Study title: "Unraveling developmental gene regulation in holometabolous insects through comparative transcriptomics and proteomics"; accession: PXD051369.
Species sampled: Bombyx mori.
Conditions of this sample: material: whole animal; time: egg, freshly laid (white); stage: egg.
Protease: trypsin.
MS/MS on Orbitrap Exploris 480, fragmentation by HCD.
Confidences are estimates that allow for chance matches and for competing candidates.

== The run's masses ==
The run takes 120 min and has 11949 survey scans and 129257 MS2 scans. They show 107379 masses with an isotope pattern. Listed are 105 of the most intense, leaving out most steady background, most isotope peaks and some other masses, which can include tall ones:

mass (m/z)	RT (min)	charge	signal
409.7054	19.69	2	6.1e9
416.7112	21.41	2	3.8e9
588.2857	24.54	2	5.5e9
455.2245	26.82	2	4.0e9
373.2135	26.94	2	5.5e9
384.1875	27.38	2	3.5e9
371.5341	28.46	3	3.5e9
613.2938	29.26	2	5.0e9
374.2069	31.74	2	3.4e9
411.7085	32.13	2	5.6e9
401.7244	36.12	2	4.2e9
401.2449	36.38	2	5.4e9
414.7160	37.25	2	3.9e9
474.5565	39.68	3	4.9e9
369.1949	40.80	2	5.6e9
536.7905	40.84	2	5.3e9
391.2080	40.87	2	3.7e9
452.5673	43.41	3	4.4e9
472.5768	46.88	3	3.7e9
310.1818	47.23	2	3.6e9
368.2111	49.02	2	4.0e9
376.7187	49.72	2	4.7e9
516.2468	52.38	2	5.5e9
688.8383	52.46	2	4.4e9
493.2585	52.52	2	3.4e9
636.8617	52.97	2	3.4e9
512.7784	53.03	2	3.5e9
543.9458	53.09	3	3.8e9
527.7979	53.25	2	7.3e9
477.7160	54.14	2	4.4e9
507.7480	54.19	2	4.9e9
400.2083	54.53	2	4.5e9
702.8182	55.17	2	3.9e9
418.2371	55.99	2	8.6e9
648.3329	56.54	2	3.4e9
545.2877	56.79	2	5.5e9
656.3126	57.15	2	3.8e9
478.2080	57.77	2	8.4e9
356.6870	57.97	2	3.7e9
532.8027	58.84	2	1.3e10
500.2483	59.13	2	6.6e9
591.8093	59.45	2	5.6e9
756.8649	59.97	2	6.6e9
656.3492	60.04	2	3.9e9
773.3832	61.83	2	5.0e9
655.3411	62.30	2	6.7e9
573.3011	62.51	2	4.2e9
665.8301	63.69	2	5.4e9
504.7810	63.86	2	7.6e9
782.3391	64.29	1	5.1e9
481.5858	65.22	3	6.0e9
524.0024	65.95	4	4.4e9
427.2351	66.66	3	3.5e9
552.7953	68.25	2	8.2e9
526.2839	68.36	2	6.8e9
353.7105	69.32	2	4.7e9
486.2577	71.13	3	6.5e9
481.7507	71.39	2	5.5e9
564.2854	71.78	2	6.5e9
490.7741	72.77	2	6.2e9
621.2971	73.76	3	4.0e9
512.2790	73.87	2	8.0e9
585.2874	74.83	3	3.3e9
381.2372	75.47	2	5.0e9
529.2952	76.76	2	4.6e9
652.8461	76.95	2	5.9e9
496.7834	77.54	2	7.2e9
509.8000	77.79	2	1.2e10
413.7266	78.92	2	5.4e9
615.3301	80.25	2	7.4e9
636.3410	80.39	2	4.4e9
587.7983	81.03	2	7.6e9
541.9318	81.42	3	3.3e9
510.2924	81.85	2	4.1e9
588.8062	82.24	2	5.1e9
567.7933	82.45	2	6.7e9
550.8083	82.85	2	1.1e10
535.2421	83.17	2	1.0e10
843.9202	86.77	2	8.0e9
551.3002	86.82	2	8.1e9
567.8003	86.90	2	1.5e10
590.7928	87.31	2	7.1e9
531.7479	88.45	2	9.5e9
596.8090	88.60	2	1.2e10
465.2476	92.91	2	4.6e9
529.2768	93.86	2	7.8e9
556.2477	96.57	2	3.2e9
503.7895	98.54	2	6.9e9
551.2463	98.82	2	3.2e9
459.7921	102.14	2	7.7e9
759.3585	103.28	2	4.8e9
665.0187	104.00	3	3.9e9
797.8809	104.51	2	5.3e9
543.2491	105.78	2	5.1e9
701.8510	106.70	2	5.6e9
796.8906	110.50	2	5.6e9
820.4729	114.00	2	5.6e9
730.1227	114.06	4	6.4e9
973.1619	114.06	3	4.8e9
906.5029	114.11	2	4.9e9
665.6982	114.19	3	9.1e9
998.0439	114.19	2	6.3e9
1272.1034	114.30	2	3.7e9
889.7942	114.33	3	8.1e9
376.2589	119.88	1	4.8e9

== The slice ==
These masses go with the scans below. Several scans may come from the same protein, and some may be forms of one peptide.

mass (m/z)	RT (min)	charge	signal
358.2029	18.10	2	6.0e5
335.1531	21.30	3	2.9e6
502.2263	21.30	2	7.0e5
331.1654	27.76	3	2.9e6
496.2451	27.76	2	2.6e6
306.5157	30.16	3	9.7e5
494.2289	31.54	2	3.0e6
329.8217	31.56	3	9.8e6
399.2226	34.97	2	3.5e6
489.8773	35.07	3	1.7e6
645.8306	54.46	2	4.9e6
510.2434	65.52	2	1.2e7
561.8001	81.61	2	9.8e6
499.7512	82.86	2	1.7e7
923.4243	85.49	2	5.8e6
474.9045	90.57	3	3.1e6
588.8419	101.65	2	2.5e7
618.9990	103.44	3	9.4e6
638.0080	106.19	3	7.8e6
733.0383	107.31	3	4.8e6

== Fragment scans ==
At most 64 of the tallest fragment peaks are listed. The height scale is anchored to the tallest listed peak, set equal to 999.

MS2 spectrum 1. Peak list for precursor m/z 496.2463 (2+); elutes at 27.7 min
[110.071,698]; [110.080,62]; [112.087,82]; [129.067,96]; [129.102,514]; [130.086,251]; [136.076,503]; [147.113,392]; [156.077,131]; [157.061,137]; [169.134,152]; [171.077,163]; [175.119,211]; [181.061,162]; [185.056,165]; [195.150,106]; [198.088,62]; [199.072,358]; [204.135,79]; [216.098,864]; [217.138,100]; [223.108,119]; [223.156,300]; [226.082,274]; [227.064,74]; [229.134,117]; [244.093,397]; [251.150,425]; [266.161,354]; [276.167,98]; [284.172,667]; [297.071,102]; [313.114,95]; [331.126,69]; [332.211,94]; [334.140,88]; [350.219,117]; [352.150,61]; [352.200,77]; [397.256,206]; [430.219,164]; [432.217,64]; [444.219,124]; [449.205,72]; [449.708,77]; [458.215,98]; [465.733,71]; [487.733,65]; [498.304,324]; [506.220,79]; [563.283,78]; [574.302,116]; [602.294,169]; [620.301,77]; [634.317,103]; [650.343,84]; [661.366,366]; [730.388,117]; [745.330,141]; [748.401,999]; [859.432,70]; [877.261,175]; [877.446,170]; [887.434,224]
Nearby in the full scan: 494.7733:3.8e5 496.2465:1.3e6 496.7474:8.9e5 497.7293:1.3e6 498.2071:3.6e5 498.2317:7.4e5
Rank 1: NESYTLHK
Confidence: 0.99
Alternative assignments: none in contention
Protein: 26S proteasome regulatory subunit 8 (101747034, A0A8R1WJE1)
Identified fragments:
m/z 110.07: immonium H
m/z 129.10: y1-H2O
m/z 130.09: y1-NH3
m/z 136.08: immonium Y
m/z 147.11: y1
m/z 216.10: a2
m/z 223.16: int LH-CO
m/z 226.08: b2-H2O
m/z 227.06: b2-NH3
m/z 244.09: b2
m/z 251.15: int LH
m/z 266.16: y2-H2O
m/z 284.17: y2
m/z 313.11: b3-H2O
m/z 331.13: b3
m/z 334.14: int SYT-H2O
m/z 352.15: int SYT
m/z 352.20: int TLH
m/z 397.26: y3
m/z 430.22: y7-H2O^2+
m/z 487.73: prec-NH3^2+
m/z 498.30: y4
m/z 661.37: y5
m/z 730.39: y6-H2O
m/z 748.40: y6
m/z 859.43: y7-H2O
m/z 877.45: y7

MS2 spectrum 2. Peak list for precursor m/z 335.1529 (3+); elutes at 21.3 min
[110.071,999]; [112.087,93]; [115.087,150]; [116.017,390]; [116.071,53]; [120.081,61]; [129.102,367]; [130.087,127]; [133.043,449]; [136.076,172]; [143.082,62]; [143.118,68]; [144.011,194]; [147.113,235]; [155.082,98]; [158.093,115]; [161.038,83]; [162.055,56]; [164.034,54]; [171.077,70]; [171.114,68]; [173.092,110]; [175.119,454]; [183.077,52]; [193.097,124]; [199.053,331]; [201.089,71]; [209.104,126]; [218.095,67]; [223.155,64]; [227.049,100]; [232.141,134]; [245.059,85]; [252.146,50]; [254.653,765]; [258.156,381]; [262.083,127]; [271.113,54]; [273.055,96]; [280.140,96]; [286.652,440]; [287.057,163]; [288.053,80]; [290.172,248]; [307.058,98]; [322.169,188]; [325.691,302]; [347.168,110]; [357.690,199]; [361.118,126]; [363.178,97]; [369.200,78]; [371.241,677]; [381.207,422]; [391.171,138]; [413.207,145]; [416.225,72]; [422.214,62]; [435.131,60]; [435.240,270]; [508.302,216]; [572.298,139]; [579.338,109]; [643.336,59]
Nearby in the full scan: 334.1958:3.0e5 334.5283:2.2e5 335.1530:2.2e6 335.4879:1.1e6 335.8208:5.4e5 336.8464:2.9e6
Rank 1: C[+57.0215]EAAHLM[+15.9949]R
Confidence: 0.99
Alternative assignments: none in contention
Protein: Large ribosomal subunit protein eL24 (RpL24, Q5UAR4)
Identified fragments:
m/z 110.07: immonium H
m/z 112.09: immonium R-NH3
m/z 133.04: a1
m/z 158.09: y1-NH3
m/z 175.12: y1
m/z 254.65: y4-CH4SO^2+
m/z 258.16: y2-CH4SO
m/z 262.08: a2
m/z 280.14: int AAH
m/z 286.65: y4^2+
m/z 290.17: y5-CH4SO^2+
m/z 322.17: y5^2+
m/z 325.69: y6-CH4SO^2+
m/z 357.69: y6^2+
m/z 361.12: b3
m/z 371.24: y3-CH4SO
m/z 413.21: y7-H2O^2+
m/z 422.21: y7^2+
m/z 435.24: y3
m/z 508.30: y4-CH4SO
m/z 572.30: y4
m/z 579.34: y5-CH4SO
m/z 643.34: y5

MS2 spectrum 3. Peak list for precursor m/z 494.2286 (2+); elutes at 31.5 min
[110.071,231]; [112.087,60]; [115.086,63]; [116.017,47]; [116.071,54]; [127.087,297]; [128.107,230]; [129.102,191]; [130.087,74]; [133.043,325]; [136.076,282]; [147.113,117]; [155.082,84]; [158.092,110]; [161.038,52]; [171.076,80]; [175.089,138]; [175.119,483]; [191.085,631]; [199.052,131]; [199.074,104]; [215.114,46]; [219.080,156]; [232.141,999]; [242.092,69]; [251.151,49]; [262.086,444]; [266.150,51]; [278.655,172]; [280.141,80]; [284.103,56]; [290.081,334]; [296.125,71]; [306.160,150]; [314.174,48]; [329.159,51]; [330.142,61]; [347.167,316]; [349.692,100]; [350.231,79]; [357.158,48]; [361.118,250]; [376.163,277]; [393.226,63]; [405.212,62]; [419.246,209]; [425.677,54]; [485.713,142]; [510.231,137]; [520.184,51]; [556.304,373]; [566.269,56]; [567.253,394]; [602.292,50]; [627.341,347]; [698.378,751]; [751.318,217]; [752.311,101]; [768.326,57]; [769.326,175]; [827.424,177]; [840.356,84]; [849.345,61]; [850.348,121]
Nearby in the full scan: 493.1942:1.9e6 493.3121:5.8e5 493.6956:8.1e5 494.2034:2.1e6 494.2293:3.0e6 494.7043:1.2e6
Against scan 2, the neutral mass is about 15.99 Da lighter. Shared peaks include scan 2's b3 and y1. Moved by the same mass, divided by the ion's charge: that scan's y3 to 419.25, y4 to 556.30, y4^2+ to 278.66, y5 to 627.34, y5^2+ to 314.17.
Rank 1: C[+57.0215]EAAHLMR
Confidence: 0.99
Alternative assignments: none in contention
Protein: Large ribosomal subunit protein eL24 (RpL24, Q5UAR4)
Identified fragments:
m/z 110.07: immonium H
m/z 112.09: immonium R-NH3
m/z 133.04: a1
m/z 158.09: y1-NH3
m/z 175.12: y1
m/z 251.15: int HL
m/z 262.09: a2
m/z 278.66: y4^2+
m/z 280.14: int AAH
m/z 290.08: b2
m/z 306.16: y2
m/z 314.17: y5^2+
m/z 349.69: y6^2+
m/z 361.12: b3
m/z 393.23: int AAHL
m/z 405.21: y7-H2O^2+
m/z 419.25: y3
m/z 485.71: prec-NH3^2+
m/z 556.30: y4
m/z 627.34: y5
m/z 698.38: y6
m/z 827.42: y7

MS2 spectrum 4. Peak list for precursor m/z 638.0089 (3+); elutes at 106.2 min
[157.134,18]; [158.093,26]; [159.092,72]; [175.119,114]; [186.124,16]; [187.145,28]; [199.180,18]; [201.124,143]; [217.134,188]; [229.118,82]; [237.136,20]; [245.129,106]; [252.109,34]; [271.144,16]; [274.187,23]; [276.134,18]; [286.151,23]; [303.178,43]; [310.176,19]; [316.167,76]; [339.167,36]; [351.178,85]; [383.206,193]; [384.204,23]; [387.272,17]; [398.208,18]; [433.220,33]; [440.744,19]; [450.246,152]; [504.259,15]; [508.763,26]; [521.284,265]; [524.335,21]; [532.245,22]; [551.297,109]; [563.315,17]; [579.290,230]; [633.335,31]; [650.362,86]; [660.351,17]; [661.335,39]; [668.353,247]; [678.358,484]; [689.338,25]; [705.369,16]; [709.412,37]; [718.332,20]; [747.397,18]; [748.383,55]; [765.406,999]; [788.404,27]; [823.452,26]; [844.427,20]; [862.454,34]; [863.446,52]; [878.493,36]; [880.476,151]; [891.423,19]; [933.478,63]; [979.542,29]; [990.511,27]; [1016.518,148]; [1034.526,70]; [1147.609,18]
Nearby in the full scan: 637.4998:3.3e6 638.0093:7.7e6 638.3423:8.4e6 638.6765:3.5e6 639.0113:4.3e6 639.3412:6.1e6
Rank 1: DLVNHVPSATLPFAFGAR
Confidence: 0.99
Alternative assignments: none in contention
Protein: Cholesterol side-chain cleavage enzyme, mitochondrial (CYP315A1, L0N747)
Identified fragments:
m/z 158.09: y1-NH3
m/z 175.12: y1
m/z 201.12: a2
m/z 217.13: int PF-CO
m/z 229.12: b2
m/z 237.14: int HV
m/z 245.13: int PF
m/z 252.11: int NH
m/z 276.13: int AFG
m/z 286.15: y3-NH3
m/z 303.18: y3
m/z 310.18: b3-H2O
m/z 316.17: int PFA
m/z 351.18: int VNH
m/z 383.21: y7^2+
m/z 433.22: y4-NH3
m/z 450.25: y4
m/z 504.26: y5-NH3
m/z 508.76: b10-H2O^2+
m/z 521.28: y5
m/z 551.30: a5
m/z 579.29: b5
m/z 650.36: a6
m/z 660.35: b6-H2O
m/z 661.34: b6-NH3
m/z 668.35: y6
m/z 678.36: b6
m/z 748.38: y7-NH3
m/z 765.41: y7
m/z 844.43: b8-H2O
m/z 878.49: y8
m/z 933.48: b9
m/z 979.54: y9
m/z 1016.52: b10-H2O
m/z 1034.53: b10
m/z 1147.61: b11

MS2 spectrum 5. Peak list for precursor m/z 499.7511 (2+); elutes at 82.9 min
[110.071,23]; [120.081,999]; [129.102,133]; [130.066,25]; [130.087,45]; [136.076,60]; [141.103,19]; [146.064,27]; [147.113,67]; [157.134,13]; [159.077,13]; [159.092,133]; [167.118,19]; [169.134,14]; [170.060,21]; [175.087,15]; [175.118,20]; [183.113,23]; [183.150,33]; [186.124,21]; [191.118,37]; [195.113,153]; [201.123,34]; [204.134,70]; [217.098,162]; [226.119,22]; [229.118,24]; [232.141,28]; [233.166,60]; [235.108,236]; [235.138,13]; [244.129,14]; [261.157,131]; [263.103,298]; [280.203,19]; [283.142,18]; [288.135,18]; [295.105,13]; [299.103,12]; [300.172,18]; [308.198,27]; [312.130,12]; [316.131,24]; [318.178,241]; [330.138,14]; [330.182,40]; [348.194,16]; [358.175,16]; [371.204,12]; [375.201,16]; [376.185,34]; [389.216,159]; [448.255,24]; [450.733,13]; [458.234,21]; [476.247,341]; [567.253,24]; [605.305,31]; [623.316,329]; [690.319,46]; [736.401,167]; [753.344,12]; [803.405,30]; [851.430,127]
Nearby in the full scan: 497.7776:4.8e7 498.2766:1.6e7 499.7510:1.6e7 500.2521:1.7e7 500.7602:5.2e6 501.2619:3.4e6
Rank 1: FDLFSAGGGK
Confidence: 0.99
Alternative assignments: none in contention
Protein: Cholesterol side-chain cleavage enzyme, mitochondrial (CYP315A1, L0N747)
Identified fragments:
m/z 120.08: immonium F
m/z 129.10: y1-H2O
m/z 130.09: y1-NH3
m/z 147.11: y1
m/z 159.08: int SA
m/z 186.12: y2-H2O
m/z 195.11: y5^2+
m/z 201.12: int DL-CO
m/z 204.13: y2
m/z 229.12: int DL
m/z 235.11: a2
m/z 244.13: y3-NH3
m/z 261.16: y3
m/z 263.10: b2
m/z 318.18: y4
m/z 348.19: a3
m/z 358.18: b3-H2O
m/z 376.19: b3
m/z 389.22: y5
m/z 458.23: y6-H2O
m/z 476.25: y6
m/z 605.31: y7-H2O
m/z 623.32: y7
m/z 736.40: y8
m/z 851.43: y9

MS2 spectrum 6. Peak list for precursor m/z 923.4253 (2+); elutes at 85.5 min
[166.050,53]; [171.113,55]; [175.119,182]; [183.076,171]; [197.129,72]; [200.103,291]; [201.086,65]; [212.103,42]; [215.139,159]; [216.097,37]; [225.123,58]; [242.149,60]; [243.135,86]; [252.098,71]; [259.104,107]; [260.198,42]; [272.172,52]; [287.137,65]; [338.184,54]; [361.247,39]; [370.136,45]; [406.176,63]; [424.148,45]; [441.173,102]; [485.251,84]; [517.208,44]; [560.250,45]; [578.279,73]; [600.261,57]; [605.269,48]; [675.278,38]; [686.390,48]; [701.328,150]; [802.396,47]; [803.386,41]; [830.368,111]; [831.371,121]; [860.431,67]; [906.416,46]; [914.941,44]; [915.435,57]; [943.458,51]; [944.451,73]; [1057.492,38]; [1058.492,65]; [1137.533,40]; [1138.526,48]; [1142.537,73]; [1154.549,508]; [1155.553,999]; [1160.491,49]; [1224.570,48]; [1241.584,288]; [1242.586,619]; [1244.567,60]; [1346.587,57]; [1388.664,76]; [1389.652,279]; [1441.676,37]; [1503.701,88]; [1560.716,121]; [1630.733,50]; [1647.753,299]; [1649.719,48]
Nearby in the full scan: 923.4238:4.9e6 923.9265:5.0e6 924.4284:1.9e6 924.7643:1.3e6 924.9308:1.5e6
Rank 1: AQSGNFSPNLESEFYR
Confidence: 0.99
Alternative assignments: none in contention
Protein: Cholesterol side-chain cleavage enzyme, mitochondrial (CYP315A1, L0N747)
Identified fragments:
m/z 175.12: y1
m/z 183.08: b2-NH3
m/z 200.10: b2
m/z 259.10: int SGN
m/z 287.14: b3
m/z 338.18: y2
m/z 406.18: int SGNF
m/z 441.17: b5-NH3
m/z 485.25: y3
m/z 605.27: b6
m/z 675.28: b7-NH3
m/z 701.33: y5
m/z 830.37: y6
m/z 943.46: y7
m/z 1057.49: y8
m/z 1137.53: y9-NH3
m/z 1138.53: y9-NH3 M+1
m/z 1154.55: y9
m/z 1224.57: y10-NH3
m/z 1241.58: y10
m/z 1388.66: y11

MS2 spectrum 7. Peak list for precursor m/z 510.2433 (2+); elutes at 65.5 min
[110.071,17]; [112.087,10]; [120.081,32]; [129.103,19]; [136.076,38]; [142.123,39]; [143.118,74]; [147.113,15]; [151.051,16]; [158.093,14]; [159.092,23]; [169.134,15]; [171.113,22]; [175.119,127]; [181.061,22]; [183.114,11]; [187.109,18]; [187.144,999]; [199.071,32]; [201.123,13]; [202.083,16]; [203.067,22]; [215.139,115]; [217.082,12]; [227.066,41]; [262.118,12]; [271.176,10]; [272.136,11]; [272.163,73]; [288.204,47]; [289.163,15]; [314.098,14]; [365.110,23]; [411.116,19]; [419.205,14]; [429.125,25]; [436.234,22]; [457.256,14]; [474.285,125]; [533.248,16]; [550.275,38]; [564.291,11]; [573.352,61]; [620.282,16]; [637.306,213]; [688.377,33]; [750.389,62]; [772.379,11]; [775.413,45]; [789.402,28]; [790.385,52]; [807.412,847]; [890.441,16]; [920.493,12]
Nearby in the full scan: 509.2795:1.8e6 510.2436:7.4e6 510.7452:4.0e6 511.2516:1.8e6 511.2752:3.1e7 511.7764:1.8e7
Rank 1: EDSDVWLR
Confidence: 0.99
Alternative assignments: none in contention
Protein: Cholesterol side-chain cleavage enzyme, mitochondrial (CYP315A1, L0N747)
Identified fragments:
m/z 112.09: immonium R-NH3
m/z 158.09: y1-NH3
m/z 159.09: immonium W
m/z 175.12: y1
m/z 217.08: a2
m/z 227.07: b2-H2O
m/z 271.18: y2-NH3
m/z 288.20: y2
m/z 314.10: b3-H2O
m/z 429.13: b4-H2O
m/z 457.26: y3-NH3
m/z 474.29: y3
m/z 573.35: y4
m/z 688.38: y5
m/z 775.41: y6
m/z 890.44: y7

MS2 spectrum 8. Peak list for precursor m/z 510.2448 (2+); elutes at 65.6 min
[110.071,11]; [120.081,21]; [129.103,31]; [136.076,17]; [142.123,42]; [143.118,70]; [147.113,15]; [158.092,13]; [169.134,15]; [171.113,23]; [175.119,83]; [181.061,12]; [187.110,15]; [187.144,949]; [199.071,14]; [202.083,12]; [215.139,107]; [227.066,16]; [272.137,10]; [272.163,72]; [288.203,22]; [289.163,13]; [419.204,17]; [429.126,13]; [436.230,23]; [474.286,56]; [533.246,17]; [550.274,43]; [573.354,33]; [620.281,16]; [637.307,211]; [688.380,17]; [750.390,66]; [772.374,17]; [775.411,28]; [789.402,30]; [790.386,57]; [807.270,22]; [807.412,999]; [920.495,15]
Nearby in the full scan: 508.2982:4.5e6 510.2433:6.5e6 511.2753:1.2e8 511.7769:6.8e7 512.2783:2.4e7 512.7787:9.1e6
Same precursor as scan 7 and at about the same time. Shared peaks include scan 7's y1, y2, y3, y4, y5 and y6.
Rank 1: EDSDVWLR
Confidence: 0.90
Alternative assignments: none in contention
Protein: Cholesterol side-chain cleavage enzyme, mitochondrial (CYP315A1, L0N747)
Identified fragments:
m/z 158.09: y1-NH3
m/z 175.12: y1
m/z 227.07: b2-H2O
m/z 288.20: y2
m/z 429.13: b4-H2O
m/z 474.29: y3
m/z 573.35: y4
m/z 688.38: y5
m/z 775.41: y6

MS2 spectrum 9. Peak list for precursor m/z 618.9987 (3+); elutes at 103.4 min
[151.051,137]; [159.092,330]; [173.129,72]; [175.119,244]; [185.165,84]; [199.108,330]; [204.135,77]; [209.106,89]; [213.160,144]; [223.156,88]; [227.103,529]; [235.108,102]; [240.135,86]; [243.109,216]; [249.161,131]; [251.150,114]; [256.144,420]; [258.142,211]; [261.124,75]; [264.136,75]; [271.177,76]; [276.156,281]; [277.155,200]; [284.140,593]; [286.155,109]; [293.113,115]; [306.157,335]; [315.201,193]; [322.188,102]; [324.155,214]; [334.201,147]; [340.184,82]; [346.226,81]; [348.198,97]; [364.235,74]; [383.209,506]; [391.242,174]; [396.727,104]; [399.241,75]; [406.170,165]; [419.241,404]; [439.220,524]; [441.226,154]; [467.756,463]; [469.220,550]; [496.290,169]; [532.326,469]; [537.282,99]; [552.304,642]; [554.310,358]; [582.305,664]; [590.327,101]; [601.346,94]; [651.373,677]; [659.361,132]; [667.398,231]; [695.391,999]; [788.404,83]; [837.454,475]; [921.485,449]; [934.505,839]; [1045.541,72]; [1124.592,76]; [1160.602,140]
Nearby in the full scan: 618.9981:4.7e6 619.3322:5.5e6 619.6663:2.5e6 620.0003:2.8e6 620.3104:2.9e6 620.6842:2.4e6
Rank 1: YPAHILPEPWVLYEK
Confidence: 0.99
Alternative assignments: none in contention
Protein: Cholesterol side-chain cleavage enzyme, mitochondrial (CYP315A1, L0N747)
Identified fragments:
m/z 159.09: immonium W
m/z 185.17: int VL-CO
m/z 199.11: int PE-CO
m/z 209.11: int AH
m/z 213.16: int VL
m/z 223.16: int HI-CO
m/z 227.10: int PE
m/z 249.16: int LY-CO
m/z 251.15: int HI
m/z 256.14: int PW-CO
m/z 261.12: b2
m/z 276.16: y2
m/z 277.16: int LY
m/z 284.14: int PW
m/z 286.16: int WV
m/z 293.11: int YE
m/z 306.16: int PAH
m/z 322.19: int AHI
m/z 324.16: int PEP
m/z 348.20: b6^2+
m/z 364.24: int HIL
m/z 383.21: int PWV
m/z 396.73: b7^2+
m/z 399.24: int WVL
m/z 419.24: int PAHI
m/z 439.22: y3
m/z 441.23: a4
m/z 467.76: y7^2+
m/z 469.22: b4
m/z 496.29: int PWVL
m/z 532.33: int PAHIL
m/z 552.30: y4
m/z 554.31: a5
m/z 582.31: b5
m/z 651.37: y5
m/z 659.36: int PWVLY
m/z 667.40: a6
m/z 695.39: b6
m/z 788.40: int PWVLYE
m/z 837.45: y6
m/z 921.49: b8
m/z 934.51: y7
m/z 1045.54: y8-H2O
m/z 1160.60: y9

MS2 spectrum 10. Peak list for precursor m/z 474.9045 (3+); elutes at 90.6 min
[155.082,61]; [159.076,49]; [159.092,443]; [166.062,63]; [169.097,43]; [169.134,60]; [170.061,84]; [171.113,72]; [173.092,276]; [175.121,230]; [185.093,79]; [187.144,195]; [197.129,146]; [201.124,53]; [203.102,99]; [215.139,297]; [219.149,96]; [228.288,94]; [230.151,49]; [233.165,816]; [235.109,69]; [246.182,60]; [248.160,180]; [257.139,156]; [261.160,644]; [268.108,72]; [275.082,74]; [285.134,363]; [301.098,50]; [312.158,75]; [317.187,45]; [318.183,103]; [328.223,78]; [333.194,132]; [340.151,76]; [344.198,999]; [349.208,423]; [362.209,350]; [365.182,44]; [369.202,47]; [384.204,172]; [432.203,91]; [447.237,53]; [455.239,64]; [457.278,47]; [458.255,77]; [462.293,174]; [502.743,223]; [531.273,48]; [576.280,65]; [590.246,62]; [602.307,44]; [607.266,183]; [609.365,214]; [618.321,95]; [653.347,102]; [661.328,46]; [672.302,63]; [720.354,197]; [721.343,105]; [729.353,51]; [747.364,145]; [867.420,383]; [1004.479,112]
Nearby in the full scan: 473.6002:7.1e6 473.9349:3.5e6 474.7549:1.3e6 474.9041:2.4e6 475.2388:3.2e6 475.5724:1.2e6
Rank 1: TAVFHFIC[+57.0215]NWK
Confidence: 0.99
Alternative assignments: none in contention
Protein: Cholesterol side-chain cleavage enzyme, mitochondrial (CYP315A1, L0N747)
Identified fragments:
m/z 155.08: b2-H2O
m/z 159.09: immonium W
m/z 173.09: b2
m/z 318.18: int AVF
m/z 333.19: y2
m/z 384.20: int VFH
m/z 432.20: int FHF
m/z 447.24: y3
m/z 455.24: int AVFH
m/z 502.74: y7^2+
m/z 531.27: int VFHF
m/z 576.28: y8^2+
m/z 590.25: y4-NH3
m/z 607.27: y4
m/z 661.33: y10^2+
m/z 720.35: y5
m/z 867.42: y6
m/z 1004.48: y7

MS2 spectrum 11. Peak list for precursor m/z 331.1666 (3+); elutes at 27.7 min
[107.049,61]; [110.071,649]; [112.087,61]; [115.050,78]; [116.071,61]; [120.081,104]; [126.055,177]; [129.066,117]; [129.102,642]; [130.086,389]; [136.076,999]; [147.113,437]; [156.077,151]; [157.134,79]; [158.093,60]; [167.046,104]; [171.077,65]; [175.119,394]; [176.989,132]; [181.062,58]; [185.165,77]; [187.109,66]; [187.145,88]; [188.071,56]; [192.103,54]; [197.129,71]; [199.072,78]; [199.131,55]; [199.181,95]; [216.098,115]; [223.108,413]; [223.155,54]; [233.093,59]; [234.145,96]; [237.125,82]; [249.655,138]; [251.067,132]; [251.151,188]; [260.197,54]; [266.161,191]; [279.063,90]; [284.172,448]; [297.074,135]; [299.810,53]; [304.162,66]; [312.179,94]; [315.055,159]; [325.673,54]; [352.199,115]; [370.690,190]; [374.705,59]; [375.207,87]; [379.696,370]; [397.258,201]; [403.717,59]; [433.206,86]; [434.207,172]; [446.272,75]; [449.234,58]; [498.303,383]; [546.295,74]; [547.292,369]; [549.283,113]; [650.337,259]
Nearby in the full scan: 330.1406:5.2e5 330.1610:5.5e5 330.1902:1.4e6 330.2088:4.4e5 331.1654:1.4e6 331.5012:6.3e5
The same neutral mass as scan 1, in a different charge state and at about the same time. The peaks in common include scan 1's y1, y2, y3 and y4.
Rank 1: NESYTLHK
Confidence: 0.99
Alternative assignments: none in contention
Protein: 26S proteasome regulatory subunit 8 (101747034, A0A8R1WJE1)
Identified fragments:
m/z 110.07: immonium H
m/z 129.10: y1-H2O
m/z 130.09: y1-NH3
m/z 136.08: immonium Y
m/z 147.11: y1
m/z 199.13: y3^2+
m/z 216.10: a2
m/z 249.66: y4^2+
m/z 266.16: y2-H2O
m/z 284.17: y2
m/z 352.20: int TLH
m/z 374.71: y6^2+
m/z 397.26: y3
m/z 498.30: y4

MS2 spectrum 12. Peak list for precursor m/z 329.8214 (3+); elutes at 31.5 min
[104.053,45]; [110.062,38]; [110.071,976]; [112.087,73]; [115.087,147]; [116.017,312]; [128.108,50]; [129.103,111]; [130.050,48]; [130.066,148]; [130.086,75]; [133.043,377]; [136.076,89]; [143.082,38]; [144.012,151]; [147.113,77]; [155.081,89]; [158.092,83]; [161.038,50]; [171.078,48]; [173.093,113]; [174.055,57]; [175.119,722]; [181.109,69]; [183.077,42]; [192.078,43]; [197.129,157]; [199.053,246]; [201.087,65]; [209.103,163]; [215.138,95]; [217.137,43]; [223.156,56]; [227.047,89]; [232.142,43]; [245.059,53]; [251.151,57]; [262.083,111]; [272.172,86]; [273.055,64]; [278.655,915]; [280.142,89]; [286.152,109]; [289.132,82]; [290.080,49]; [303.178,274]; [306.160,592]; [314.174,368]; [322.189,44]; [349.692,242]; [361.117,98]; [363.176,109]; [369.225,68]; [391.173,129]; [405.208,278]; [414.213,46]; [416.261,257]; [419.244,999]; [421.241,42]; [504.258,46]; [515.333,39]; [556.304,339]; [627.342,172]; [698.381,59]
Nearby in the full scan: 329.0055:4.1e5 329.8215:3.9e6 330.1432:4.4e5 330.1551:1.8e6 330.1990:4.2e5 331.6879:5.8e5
Same neutral mass as scan 3, at another charge and at about the same time. Recurring here: scan 3's y2, y3, y4, y4^2+, y5, y5^2+, y6 and y6^2+.
Rank 1: C[+57.0215]EAAHLMR
Confidence: 0.99
Alternative assignments: none in contention
Protein: Large ribosomal subunit protein eL24 (RpL24, Q5UAR4)
Identified fragments:
m/z 104.05: immonium M
m/z 110.07: immonium H
m/z 112.09: immonium R-NH3
m/z 115.09: int AA-CO
m/z 133.04: a1
m/z 143.08: int AA
m/z 158.09: y1-NH3
m/z 173.09: int EA-CO
m/z 175.12: y1
m/z 181.11: int AH-CO
m/z 183.08: int EA-H2O
m/z 201.09: int EA
m/z 209.10: int AH
m/z 223.16: int HL-CO
m/z 251.15: int HL
m/z 262.08: a2
m/z 278.66: y4^2+
m/z 280.14: int AAH
m/z 289.13: y2-NH3
m/z 290.08: b2
m/z 306.16: y2
m/z 314.17: y5^2+
m/z 322.19: int AHL
m/z 349.69: y6^2+
m/z 361.12: b3
m/z 405.21: y7-H2O^2+
m/z 414.21: y7^2+
m/z 419.24: y3
m/z 556.30: y4
m/z 627.34: y5
m/z 698.38: y6

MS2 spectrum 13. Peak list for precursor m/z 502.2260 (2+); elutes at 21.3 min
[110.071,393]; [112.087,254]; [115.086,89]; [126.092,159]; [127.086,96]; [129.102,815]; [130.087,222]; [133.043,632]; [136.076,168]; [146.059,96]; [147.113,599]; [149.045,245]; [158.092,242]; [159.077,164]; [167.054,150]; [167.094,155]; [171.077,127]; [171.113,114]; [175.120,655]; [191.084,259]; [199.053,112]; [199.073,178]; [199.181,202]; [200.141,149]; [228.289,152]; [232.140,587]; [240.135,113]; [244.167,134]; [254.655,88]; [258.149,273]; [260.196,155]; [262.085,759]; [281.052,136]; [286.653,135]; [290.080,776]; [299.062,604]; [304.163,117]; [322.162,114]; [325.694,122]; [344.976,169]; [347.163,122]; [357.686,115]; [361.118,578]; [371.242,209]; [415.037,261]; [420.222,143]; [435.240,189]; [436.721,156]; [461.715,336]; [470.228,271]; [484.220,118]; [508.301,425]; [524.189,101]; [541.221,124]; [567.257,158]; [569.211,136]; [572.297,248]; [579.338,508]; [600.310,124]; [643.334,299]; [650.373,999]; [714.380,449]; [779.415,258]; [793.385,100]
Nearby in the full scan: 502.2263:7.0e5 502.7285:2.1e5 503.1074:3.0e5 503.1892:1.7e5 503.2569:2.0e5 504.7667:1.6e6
Same neutral mass as scan 2, at another charge and at about the same time. The peaks in common include scan 2's b3, y1, y3, y4, y4^2+, y5 and y6^2+.
Rank 1: C[+57.0215]EAAHLM[+15.9949]R
Confidence: 0.99
Alternative assignments: none in contention
Protein: Large ribosomal subunit protein eL24 (RpL24, Q5UAR4)
Identified fragments:
m/z 110.07: immonium H
m/z 112.09: immonium R-NH3
m/z 133.04: a1
m/z 158.09: y1-NH3
m/z 175.12: y1
m/z 254.66: y4-CH4SO^2+
m/z 262.09: a2
m/z 286.65: y4^2+
m/z 290.08: b2
m/z 357.69: y6^2+
m/z 361.12: b3
m/z 371.24: y3-CH4SO
m/z 435.24: y3
m/z 470.23: prec-CH4SO^2+
m/z 508.30: y4-CH4SO
m/z 541.22: a5
m/z 569.21: b5
m/z 572.30: y4
m/z 579.34: y5-CH4SO
m/z 643.33: y5
m/z 650.37: y6-CH4SO
m/z 714.38: y6
m/z 779.42: y7-CH4SO

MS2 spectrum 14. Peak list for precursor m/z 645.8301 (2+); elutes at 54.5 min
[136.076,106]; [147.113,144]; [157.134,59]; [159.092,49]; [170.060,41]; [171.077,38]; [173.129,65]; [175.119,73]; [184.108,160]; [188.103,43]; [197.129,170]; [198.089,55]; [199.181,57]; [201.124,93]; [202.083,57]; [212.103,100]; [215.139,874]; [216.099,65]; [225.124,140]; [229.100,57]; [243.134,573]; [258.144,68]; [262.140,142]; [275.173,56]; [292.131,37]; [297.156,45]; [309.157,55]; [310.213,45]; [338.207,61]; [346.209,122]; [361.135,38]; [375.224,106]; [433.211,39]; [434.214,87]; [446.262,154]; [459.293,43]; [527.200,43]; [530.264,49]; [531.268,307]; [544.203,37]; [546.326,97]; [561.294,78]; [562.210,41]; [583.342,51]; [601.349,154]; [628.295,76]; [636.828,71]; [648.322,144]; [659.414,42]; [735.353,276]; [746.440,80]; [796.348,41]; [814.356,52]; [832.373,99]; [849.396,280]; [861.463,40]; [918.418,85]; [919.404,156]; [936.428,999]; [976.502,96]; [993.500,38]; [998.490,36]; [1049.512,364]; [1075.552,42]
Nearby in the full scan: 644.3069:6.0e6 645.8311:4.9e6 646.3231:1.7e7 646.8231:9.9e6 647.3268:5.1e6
Rank 1: QSVDDSISIAQK
Confidence: 0.99
Alternative assignments: none in contention
Protein: Cholesterol side-chain cleavage enzyme, mitochondrial (CYP315A1, L0N747)
Identified fragments:
m/z 147.11: y1
m/z 188.10: a2
m/z 198.09: b2-H2O
m/z 216.10: b2
m/z 258.14: y2-NH3
m/z 275.17: y2
m/z 297.16: b3-H2O
m/z 346.21: y3
m/z 459.29: y4
m/z 527.20: b5-H2O
m/z 546.33: y5
m/z 636.83: prec-H2O^2+
m/z 659.41: y6
m/z 746.44: y7
m/z 814.36: b8-H2O
m/z 832.37: b8
m/z 861.46: y8
m/z 976.50: y9
m/z 998.49: b10-H2O
m/z 1075.55: y10

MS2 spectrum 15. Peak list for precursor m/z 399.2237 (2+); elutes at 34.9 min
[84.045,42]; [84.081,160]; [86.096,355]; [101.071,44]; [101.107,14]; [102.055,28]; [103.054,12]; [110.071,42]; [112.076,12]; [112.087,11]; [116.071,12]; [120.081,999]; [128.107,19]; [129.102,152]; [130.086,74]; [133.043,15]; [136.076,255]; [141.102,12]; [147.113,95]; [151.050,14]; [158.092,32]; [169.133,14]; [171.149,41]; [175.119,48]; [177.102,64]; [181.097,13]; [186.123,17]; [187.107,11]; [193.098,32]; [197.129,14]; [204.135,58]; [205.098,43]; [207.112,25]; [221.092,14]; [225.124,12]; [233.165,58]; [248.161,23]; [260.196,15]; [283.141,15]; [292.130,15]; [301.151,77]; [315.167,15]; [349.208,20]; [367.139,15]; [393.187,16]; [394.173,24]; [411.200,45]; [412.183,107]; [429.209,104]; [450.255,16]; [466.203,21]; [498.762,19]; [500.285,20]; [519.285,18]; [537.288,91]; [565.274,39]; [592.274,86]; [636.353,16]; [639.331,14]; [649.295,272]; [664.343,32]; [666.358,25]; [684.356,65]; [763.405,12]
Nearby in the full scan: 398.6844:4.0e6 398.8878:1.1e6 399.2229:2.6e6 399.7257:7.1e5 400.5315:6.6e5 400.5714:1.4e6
Rank 1: IFSTTTK
Confidence: 0.99
Alternative assignments: none in contention
Protein: Cholesterol side-chain cleavage enzyme, mitochondrial (CYP315A1, L0N747)
Identified fragments:
m/z 84.08: immonium K-NH3
m/z 86.10: immonium L/I
m/z 101.11: immonium K
m/z 120.08: immonium F
m/z 129.10: y1-H2O
m/z 130.09: y1-NH3
m/z 147.11: y1
m/z 233.17: a2
m/z 248.16: y2
m/z 349.21: y3
m/z 450.26: y4
m/z 537.29: y5
m/z 684.36: y6

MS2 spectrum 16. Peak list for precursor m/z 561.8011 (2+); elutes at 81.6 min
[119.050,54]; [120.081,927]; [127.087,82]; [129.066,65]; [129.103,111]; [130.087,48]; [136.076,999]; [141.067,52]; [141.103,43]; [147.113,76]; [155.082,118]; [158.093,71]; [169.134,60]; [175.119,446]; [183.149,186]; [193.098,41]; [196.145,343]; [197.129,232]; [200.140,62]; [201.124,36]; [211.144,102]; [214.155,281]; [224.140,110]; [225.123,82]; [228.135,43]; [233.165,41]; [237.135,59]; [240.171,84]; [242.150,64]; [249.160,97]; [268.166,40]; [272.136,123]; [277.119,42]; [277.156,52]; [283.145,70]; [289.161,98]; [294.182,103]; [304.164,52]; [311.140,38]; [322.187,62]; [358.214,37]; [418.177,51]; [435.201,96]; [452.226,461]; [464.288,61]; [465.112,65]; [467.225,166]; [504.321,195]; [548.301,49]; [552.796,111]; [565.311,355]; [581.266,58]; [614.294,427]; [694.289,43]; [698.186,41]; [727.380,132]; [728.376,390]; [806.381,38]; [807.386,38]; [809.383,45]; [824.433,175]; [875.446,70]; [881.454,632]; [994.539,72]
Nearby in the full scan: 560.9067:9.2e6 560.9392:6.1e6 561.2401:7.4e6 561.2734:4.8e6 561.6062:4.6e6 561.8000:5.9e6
Rank 1: QLGPIFYER
Confidence: 0.99
Alternative assignments: none in contention
Protein: Cholesterol side-chain cleavage enzyme, mitochondrial (CYP315A1, L0N747)
Identified fragments:
m/z 120.08: immonium F
m/z 127.09: int GP-CO
m/z 136.08: immonium Y
m/z 155.08: int GP
m/z 158.09: y1-NH3
m/z 175.12: y1
m/z 183.15: int PI-CO
m/z 211.14: int PI
m/z 214.16: a2
m/z 224.14: b2-H2O
m/z 225.12: b2-NH3
m/z 242.15: b2
m/z 268.17: int LGP
m/z 283.15: int FY-CO
m/z 304.16: y2
m/z 311.14: int FY
m/z 358.21: int PIF
m/z 467.23: y3
m/z 552.80: prec-H2O^2+
m/z 614.29: y4
m/z 727.38: y5
m/z 824.43: y6
m/z 881.45: y7
m/z 994.54: y8

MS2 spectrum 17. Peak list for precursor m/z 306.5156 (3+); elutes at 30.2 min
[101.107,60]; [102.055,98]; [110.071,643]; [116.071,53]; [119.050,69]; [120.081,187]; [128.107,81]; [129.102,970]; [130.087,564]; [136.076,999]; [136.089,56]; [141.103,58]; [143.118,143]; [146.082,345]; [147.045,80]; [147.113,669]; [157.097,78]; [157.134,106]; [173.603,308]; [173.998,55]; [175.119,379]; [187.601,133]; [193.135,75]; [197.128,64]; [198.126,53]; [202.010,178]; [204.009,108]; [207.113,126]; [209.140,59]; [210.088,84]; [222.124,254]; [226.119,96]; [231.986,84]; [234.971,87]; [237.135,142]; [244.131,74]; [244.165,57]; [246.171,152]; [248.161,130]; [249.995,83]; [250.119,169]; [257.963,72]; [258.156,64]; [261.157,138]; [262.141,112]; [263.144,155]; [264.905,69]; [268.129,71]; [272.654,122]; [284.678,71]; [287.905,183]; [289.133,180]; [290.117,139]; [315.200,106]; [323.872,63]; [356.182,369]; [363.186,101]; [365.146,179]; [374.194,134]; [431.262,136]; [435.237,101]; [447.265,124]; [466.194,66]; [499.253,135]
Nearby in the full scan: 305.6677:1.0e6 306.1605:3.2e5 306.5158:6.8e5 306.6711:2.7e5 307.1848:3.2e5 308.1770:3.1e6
Rank 1: HVHLGINK
Confidence: 0.98
Alternative assignments: none in contention
Protein: Uncharacterized protein (A0A8R2AJR0)
Identified fragments:
m/z 101.11: immonium K
m/z 110.07: immonium H
m/z 129.10: y1-H2O
m/z 130.09: y1-NH3
m/z 147.11: y1
m/z 187.60: b3^2+
m/z 209.14: a2
m/z 237.14: b2
m/z 244.13: y2-NH3
m/z 261.16: y2
m/z 272.65: b5^2+
m/z 356.18: b3-H2O
m/z 374.19: b3
m/z 431.26: y4

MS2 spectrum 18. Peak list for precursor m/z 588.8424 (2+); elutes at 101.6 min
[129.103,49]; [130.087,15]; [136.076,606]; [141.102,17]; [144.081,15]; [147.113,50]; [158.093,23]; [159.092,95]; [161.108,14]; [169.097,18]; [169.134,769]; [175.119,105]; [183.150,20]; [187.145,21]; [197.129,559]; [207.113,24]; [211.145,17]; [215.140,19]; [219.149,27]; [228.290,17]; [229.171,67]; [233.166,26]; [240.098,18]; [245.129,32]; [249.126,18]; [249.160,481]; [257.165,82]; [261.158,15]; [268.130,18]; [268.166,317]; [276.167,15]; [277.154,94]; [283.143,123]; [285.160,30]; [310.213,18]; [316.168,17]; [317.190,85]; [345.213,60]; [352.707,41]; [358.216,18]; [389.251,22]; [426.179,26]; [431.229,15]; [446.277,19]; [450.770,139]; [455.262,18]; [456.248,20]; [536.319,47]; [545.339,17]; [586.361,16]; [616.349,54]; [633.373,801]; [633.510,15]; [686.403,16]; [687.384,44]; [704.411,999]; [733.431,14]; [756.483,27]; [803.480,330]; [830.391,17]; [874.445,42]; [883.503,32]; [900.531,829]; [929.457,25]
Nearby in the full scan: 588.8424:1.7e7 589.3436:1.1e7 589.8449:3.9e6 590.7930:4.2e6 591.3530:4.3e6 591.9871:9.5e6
Rank 1: LYPVAPFLTR
Confidence: 0.99
Alternative assignments: none in contention
Protein: Cholesterol side-chain cleavage enzyme, mitochondrial (CYP315A1, L0N747)
Identified fragments:
m/z 136.08: immonium Y
m/z 141.10: int AP-CO
m/z 158.09: y1-NH3
m/z 169.10: int AP
m/z 169.13: int PV-CO
m/z 175.12: y1
m/z 187.15: int LT-CO
m/z 197.13: int PV
m/z 215.14: int LT
m/z 233.17: int FL-CO
m/z 245.13: int PF
m/z 249.16: a2
m/z 261.16: int FL
m/z 268.17: int PVA
m/z 276.17: y2
m/z 277.15: b2
m/z 316.17: int APF
m/z 317.19: y5^2+
m/z 352.71: y6^2+
m/z 358.22: int PFL
m/z 389.25: y3
m/z 431.23: int YPVA
m/z 450.77: y8^2+
m/z 455.26: b4-H2O
m/z 536.32: y4
m/z 616.35: y5-NH3
m/z 633.37: y5
m/z 686.40: y6-H2O
m/z 687.38: y6-NH3
m/z 704.41: y6
m/z 803.48: y7
m/z 883.50: b8-H2O
m/z 900.53: y8

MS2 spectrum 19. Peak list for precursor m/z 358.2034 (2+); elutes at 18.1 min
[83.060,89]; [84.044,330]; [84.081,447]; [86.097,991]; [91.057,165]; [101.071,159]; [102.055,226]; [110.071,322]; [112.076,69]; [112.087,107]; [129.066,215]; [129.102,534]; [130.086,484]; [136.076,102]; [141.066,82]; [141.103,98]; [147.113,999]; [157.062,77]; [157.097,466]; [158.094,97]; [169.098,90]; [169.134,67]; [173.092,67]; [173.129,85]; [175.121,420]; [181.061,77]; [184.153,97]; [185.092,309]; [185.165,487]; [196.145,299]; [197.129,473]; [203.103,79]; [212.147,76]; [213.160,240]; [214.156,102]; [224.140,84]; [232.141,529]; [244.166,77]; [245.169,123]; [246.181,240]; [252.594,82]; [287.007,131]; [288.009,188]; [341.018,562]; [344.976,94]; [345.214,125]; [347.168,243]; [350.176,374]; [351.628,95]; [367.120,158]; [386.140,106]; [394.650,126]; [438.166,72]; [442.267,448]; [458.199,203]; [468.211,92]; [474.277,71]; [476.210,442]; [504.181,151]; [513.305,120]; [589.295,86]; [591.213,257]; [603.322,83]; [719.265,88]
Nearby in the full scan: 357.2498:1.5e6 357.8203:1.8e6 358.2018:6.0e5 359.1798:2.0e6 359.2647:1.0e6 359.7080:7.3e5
Rank 1: TTAPPTK
Confidence: 0.95
Alternative assignments: none in contention
Protein: Large ribosomal subunit protein eL24 (RpL24, Q5UAR4)
Identified fragments:
m/z 84.08: immonium K-NH3
m/z 129.10: y1-H2O
m/z 130.09: y1-NH3
m/z 147.11: y1
m/z 185.09: b2-H2O
m/z 203.10: b2
m/z 345.21: y3
m/z 442.27: y4
m/z 513.31: y5

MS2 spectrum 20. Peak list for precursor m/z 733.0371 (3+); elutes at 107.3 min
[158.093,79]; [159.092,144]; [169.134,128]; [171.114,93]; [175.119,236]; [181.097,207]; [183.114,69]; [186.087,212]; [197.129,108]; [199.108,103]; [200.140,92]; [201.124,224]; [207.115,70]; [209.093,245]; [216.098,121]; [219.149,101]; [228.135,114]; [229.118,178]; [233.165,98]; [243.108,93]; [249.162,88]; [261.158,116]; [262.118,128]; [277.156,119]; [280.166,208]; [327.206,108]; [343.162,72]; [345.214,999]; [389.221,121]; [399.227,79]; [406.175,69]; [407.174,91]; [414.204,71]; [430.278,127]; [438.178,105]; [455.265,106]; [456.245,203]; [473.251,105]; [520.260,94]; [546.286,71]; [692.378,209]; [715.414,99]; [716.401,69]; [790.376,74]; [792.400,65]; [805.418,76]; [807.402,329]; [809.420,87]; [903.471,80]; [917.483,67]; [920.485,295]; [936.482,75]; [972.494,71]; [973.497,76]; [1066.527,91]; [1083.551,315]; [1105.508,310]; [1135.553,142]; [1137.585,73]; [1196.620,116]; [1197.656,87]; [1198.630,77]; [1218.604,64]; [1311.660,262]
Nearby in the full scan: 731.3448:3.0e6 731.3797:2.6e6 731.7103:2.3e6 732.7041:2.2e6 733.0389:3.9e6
Rank 1: IGLDISYSQLPDFAEHSFR with an M+2 precursor
Confidence: 0.75
Alternative assignments: none of these, probability 0.25
Protein: Uncharacterized protein (A0A8R2AJR0), if the peptide is right
Identified fragments:
m/z 158.09: y1-NH3
m/z 171.11: b2
m/z 175.12: y1
m/z 399.23: b4
m/z 546.29: y4
m/z 790.38: y13-NH3^2+
m/z 1105.51: y9
m/z 1218.60: y10

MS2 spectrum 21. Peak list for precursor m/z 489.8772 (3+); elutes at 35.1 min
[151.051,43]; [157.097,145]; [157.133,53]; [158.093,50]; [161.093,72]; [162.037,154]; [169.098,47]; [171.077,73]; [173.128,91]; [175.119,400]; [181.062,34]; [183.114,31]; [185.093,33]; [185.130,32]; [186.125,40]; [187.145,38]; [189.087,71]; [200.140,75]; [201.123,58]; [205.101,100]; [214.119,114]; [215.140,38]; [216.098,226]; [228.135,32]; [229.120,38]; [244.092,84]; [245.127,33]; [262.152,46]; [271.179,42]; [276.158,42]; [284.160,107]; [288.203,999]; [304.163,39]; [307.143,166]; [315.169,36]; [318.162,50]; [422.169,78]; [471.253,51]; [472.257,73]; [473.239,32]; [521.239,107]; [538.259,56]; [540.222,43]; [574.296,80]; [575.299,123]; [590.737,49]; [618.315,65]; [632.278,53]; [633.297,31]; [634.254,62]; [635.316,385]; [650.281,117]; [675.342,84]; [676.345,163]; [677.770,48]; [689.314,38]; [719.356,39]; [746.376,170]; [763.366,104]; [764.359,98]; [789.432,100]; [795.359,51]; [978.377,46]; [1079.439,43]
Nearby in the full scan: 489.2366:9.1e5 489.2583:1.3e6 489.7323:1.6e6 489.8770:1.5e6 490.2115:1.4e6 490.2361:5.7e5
Rank 1: none found

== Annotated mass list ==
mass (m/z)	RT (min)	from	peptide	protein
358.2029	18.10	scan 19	TTAPPTK	RpL24
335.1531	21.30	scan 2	C[+57.0215]EAAHLM[+15.9949]R	RpL24
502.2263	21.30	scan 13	C[+57.0215]EAAHLM[+15.9949]R	RpL24
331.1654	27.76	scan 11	NESYTLHK	26S proteasome regulatory subunit 8 (A0A8R1WJE1)
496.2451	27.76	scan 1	NESYTLHK	26S proteasome regulatory subunit 8 (A0A8R1WJE1)
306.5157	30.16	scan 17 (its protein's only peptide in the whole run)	HVHLGINK	Uncharacterized protein (A0A8R2AJR0) (rests on one peptide)
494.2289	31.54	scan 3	C[+57.0215]EAAHLMR	RpL24
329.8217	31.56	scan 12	C[+57.0215]EAAHLMR	RpL24
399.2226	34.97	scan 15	IFSTTTK	CYP315A1
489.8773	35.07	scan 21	no label	-
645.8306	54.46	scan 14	QSVDDSISIAQK	CYP315A1
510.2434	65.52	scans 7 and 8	EDSDVWLR	CYP315A1
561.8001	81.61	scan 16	QLGPIFYER	CYP315A1
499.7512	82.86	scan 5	FDLFSAGGGK	CYP315A1
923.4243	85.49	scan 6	AQSGNFSPNLESEFYR	CYP315A1
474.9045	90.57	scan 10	TAVFHFIC[+57.0215]NWK	CYP315A1
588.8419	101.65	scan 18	LYPVAPFLTR	CYP315A1
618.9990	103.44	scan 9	YPAHILPEPWVLYEK	CYP315A1
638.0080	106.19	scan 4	DLVNHVPSATLPFAFGAR	CYP315A1
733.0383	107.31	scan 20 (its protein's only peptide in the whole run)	IGLDISYSQLPDFAEHSFR with an M+2 precursor (uncertain)	Uncharacterized protein (A0A8R2AJR0), if the peptide is right (rests on one peptide)

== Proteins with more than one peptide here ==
- Scans 2, 3, 12, 13 and 19: 2 peptides of Large ribosomal subunit protein eL24 (RpL24, Q5UAR4). These scans cover residues 36-43 and 125-131 of its 155 residues.
- Scans 4, 5, 6, 7, 8, 9, 10, 14, 15, 16 and 18: 10 peptides of Cholesterol side-chain cleavage enzyme, mitochondrial (CYP315A1, L0N747). These scans cover residues 51-60, 72-80, 107-121, 151-158, 163-173, 176-191, 228-234, 256-267, 349-358 and 415-432 of its 490 residues.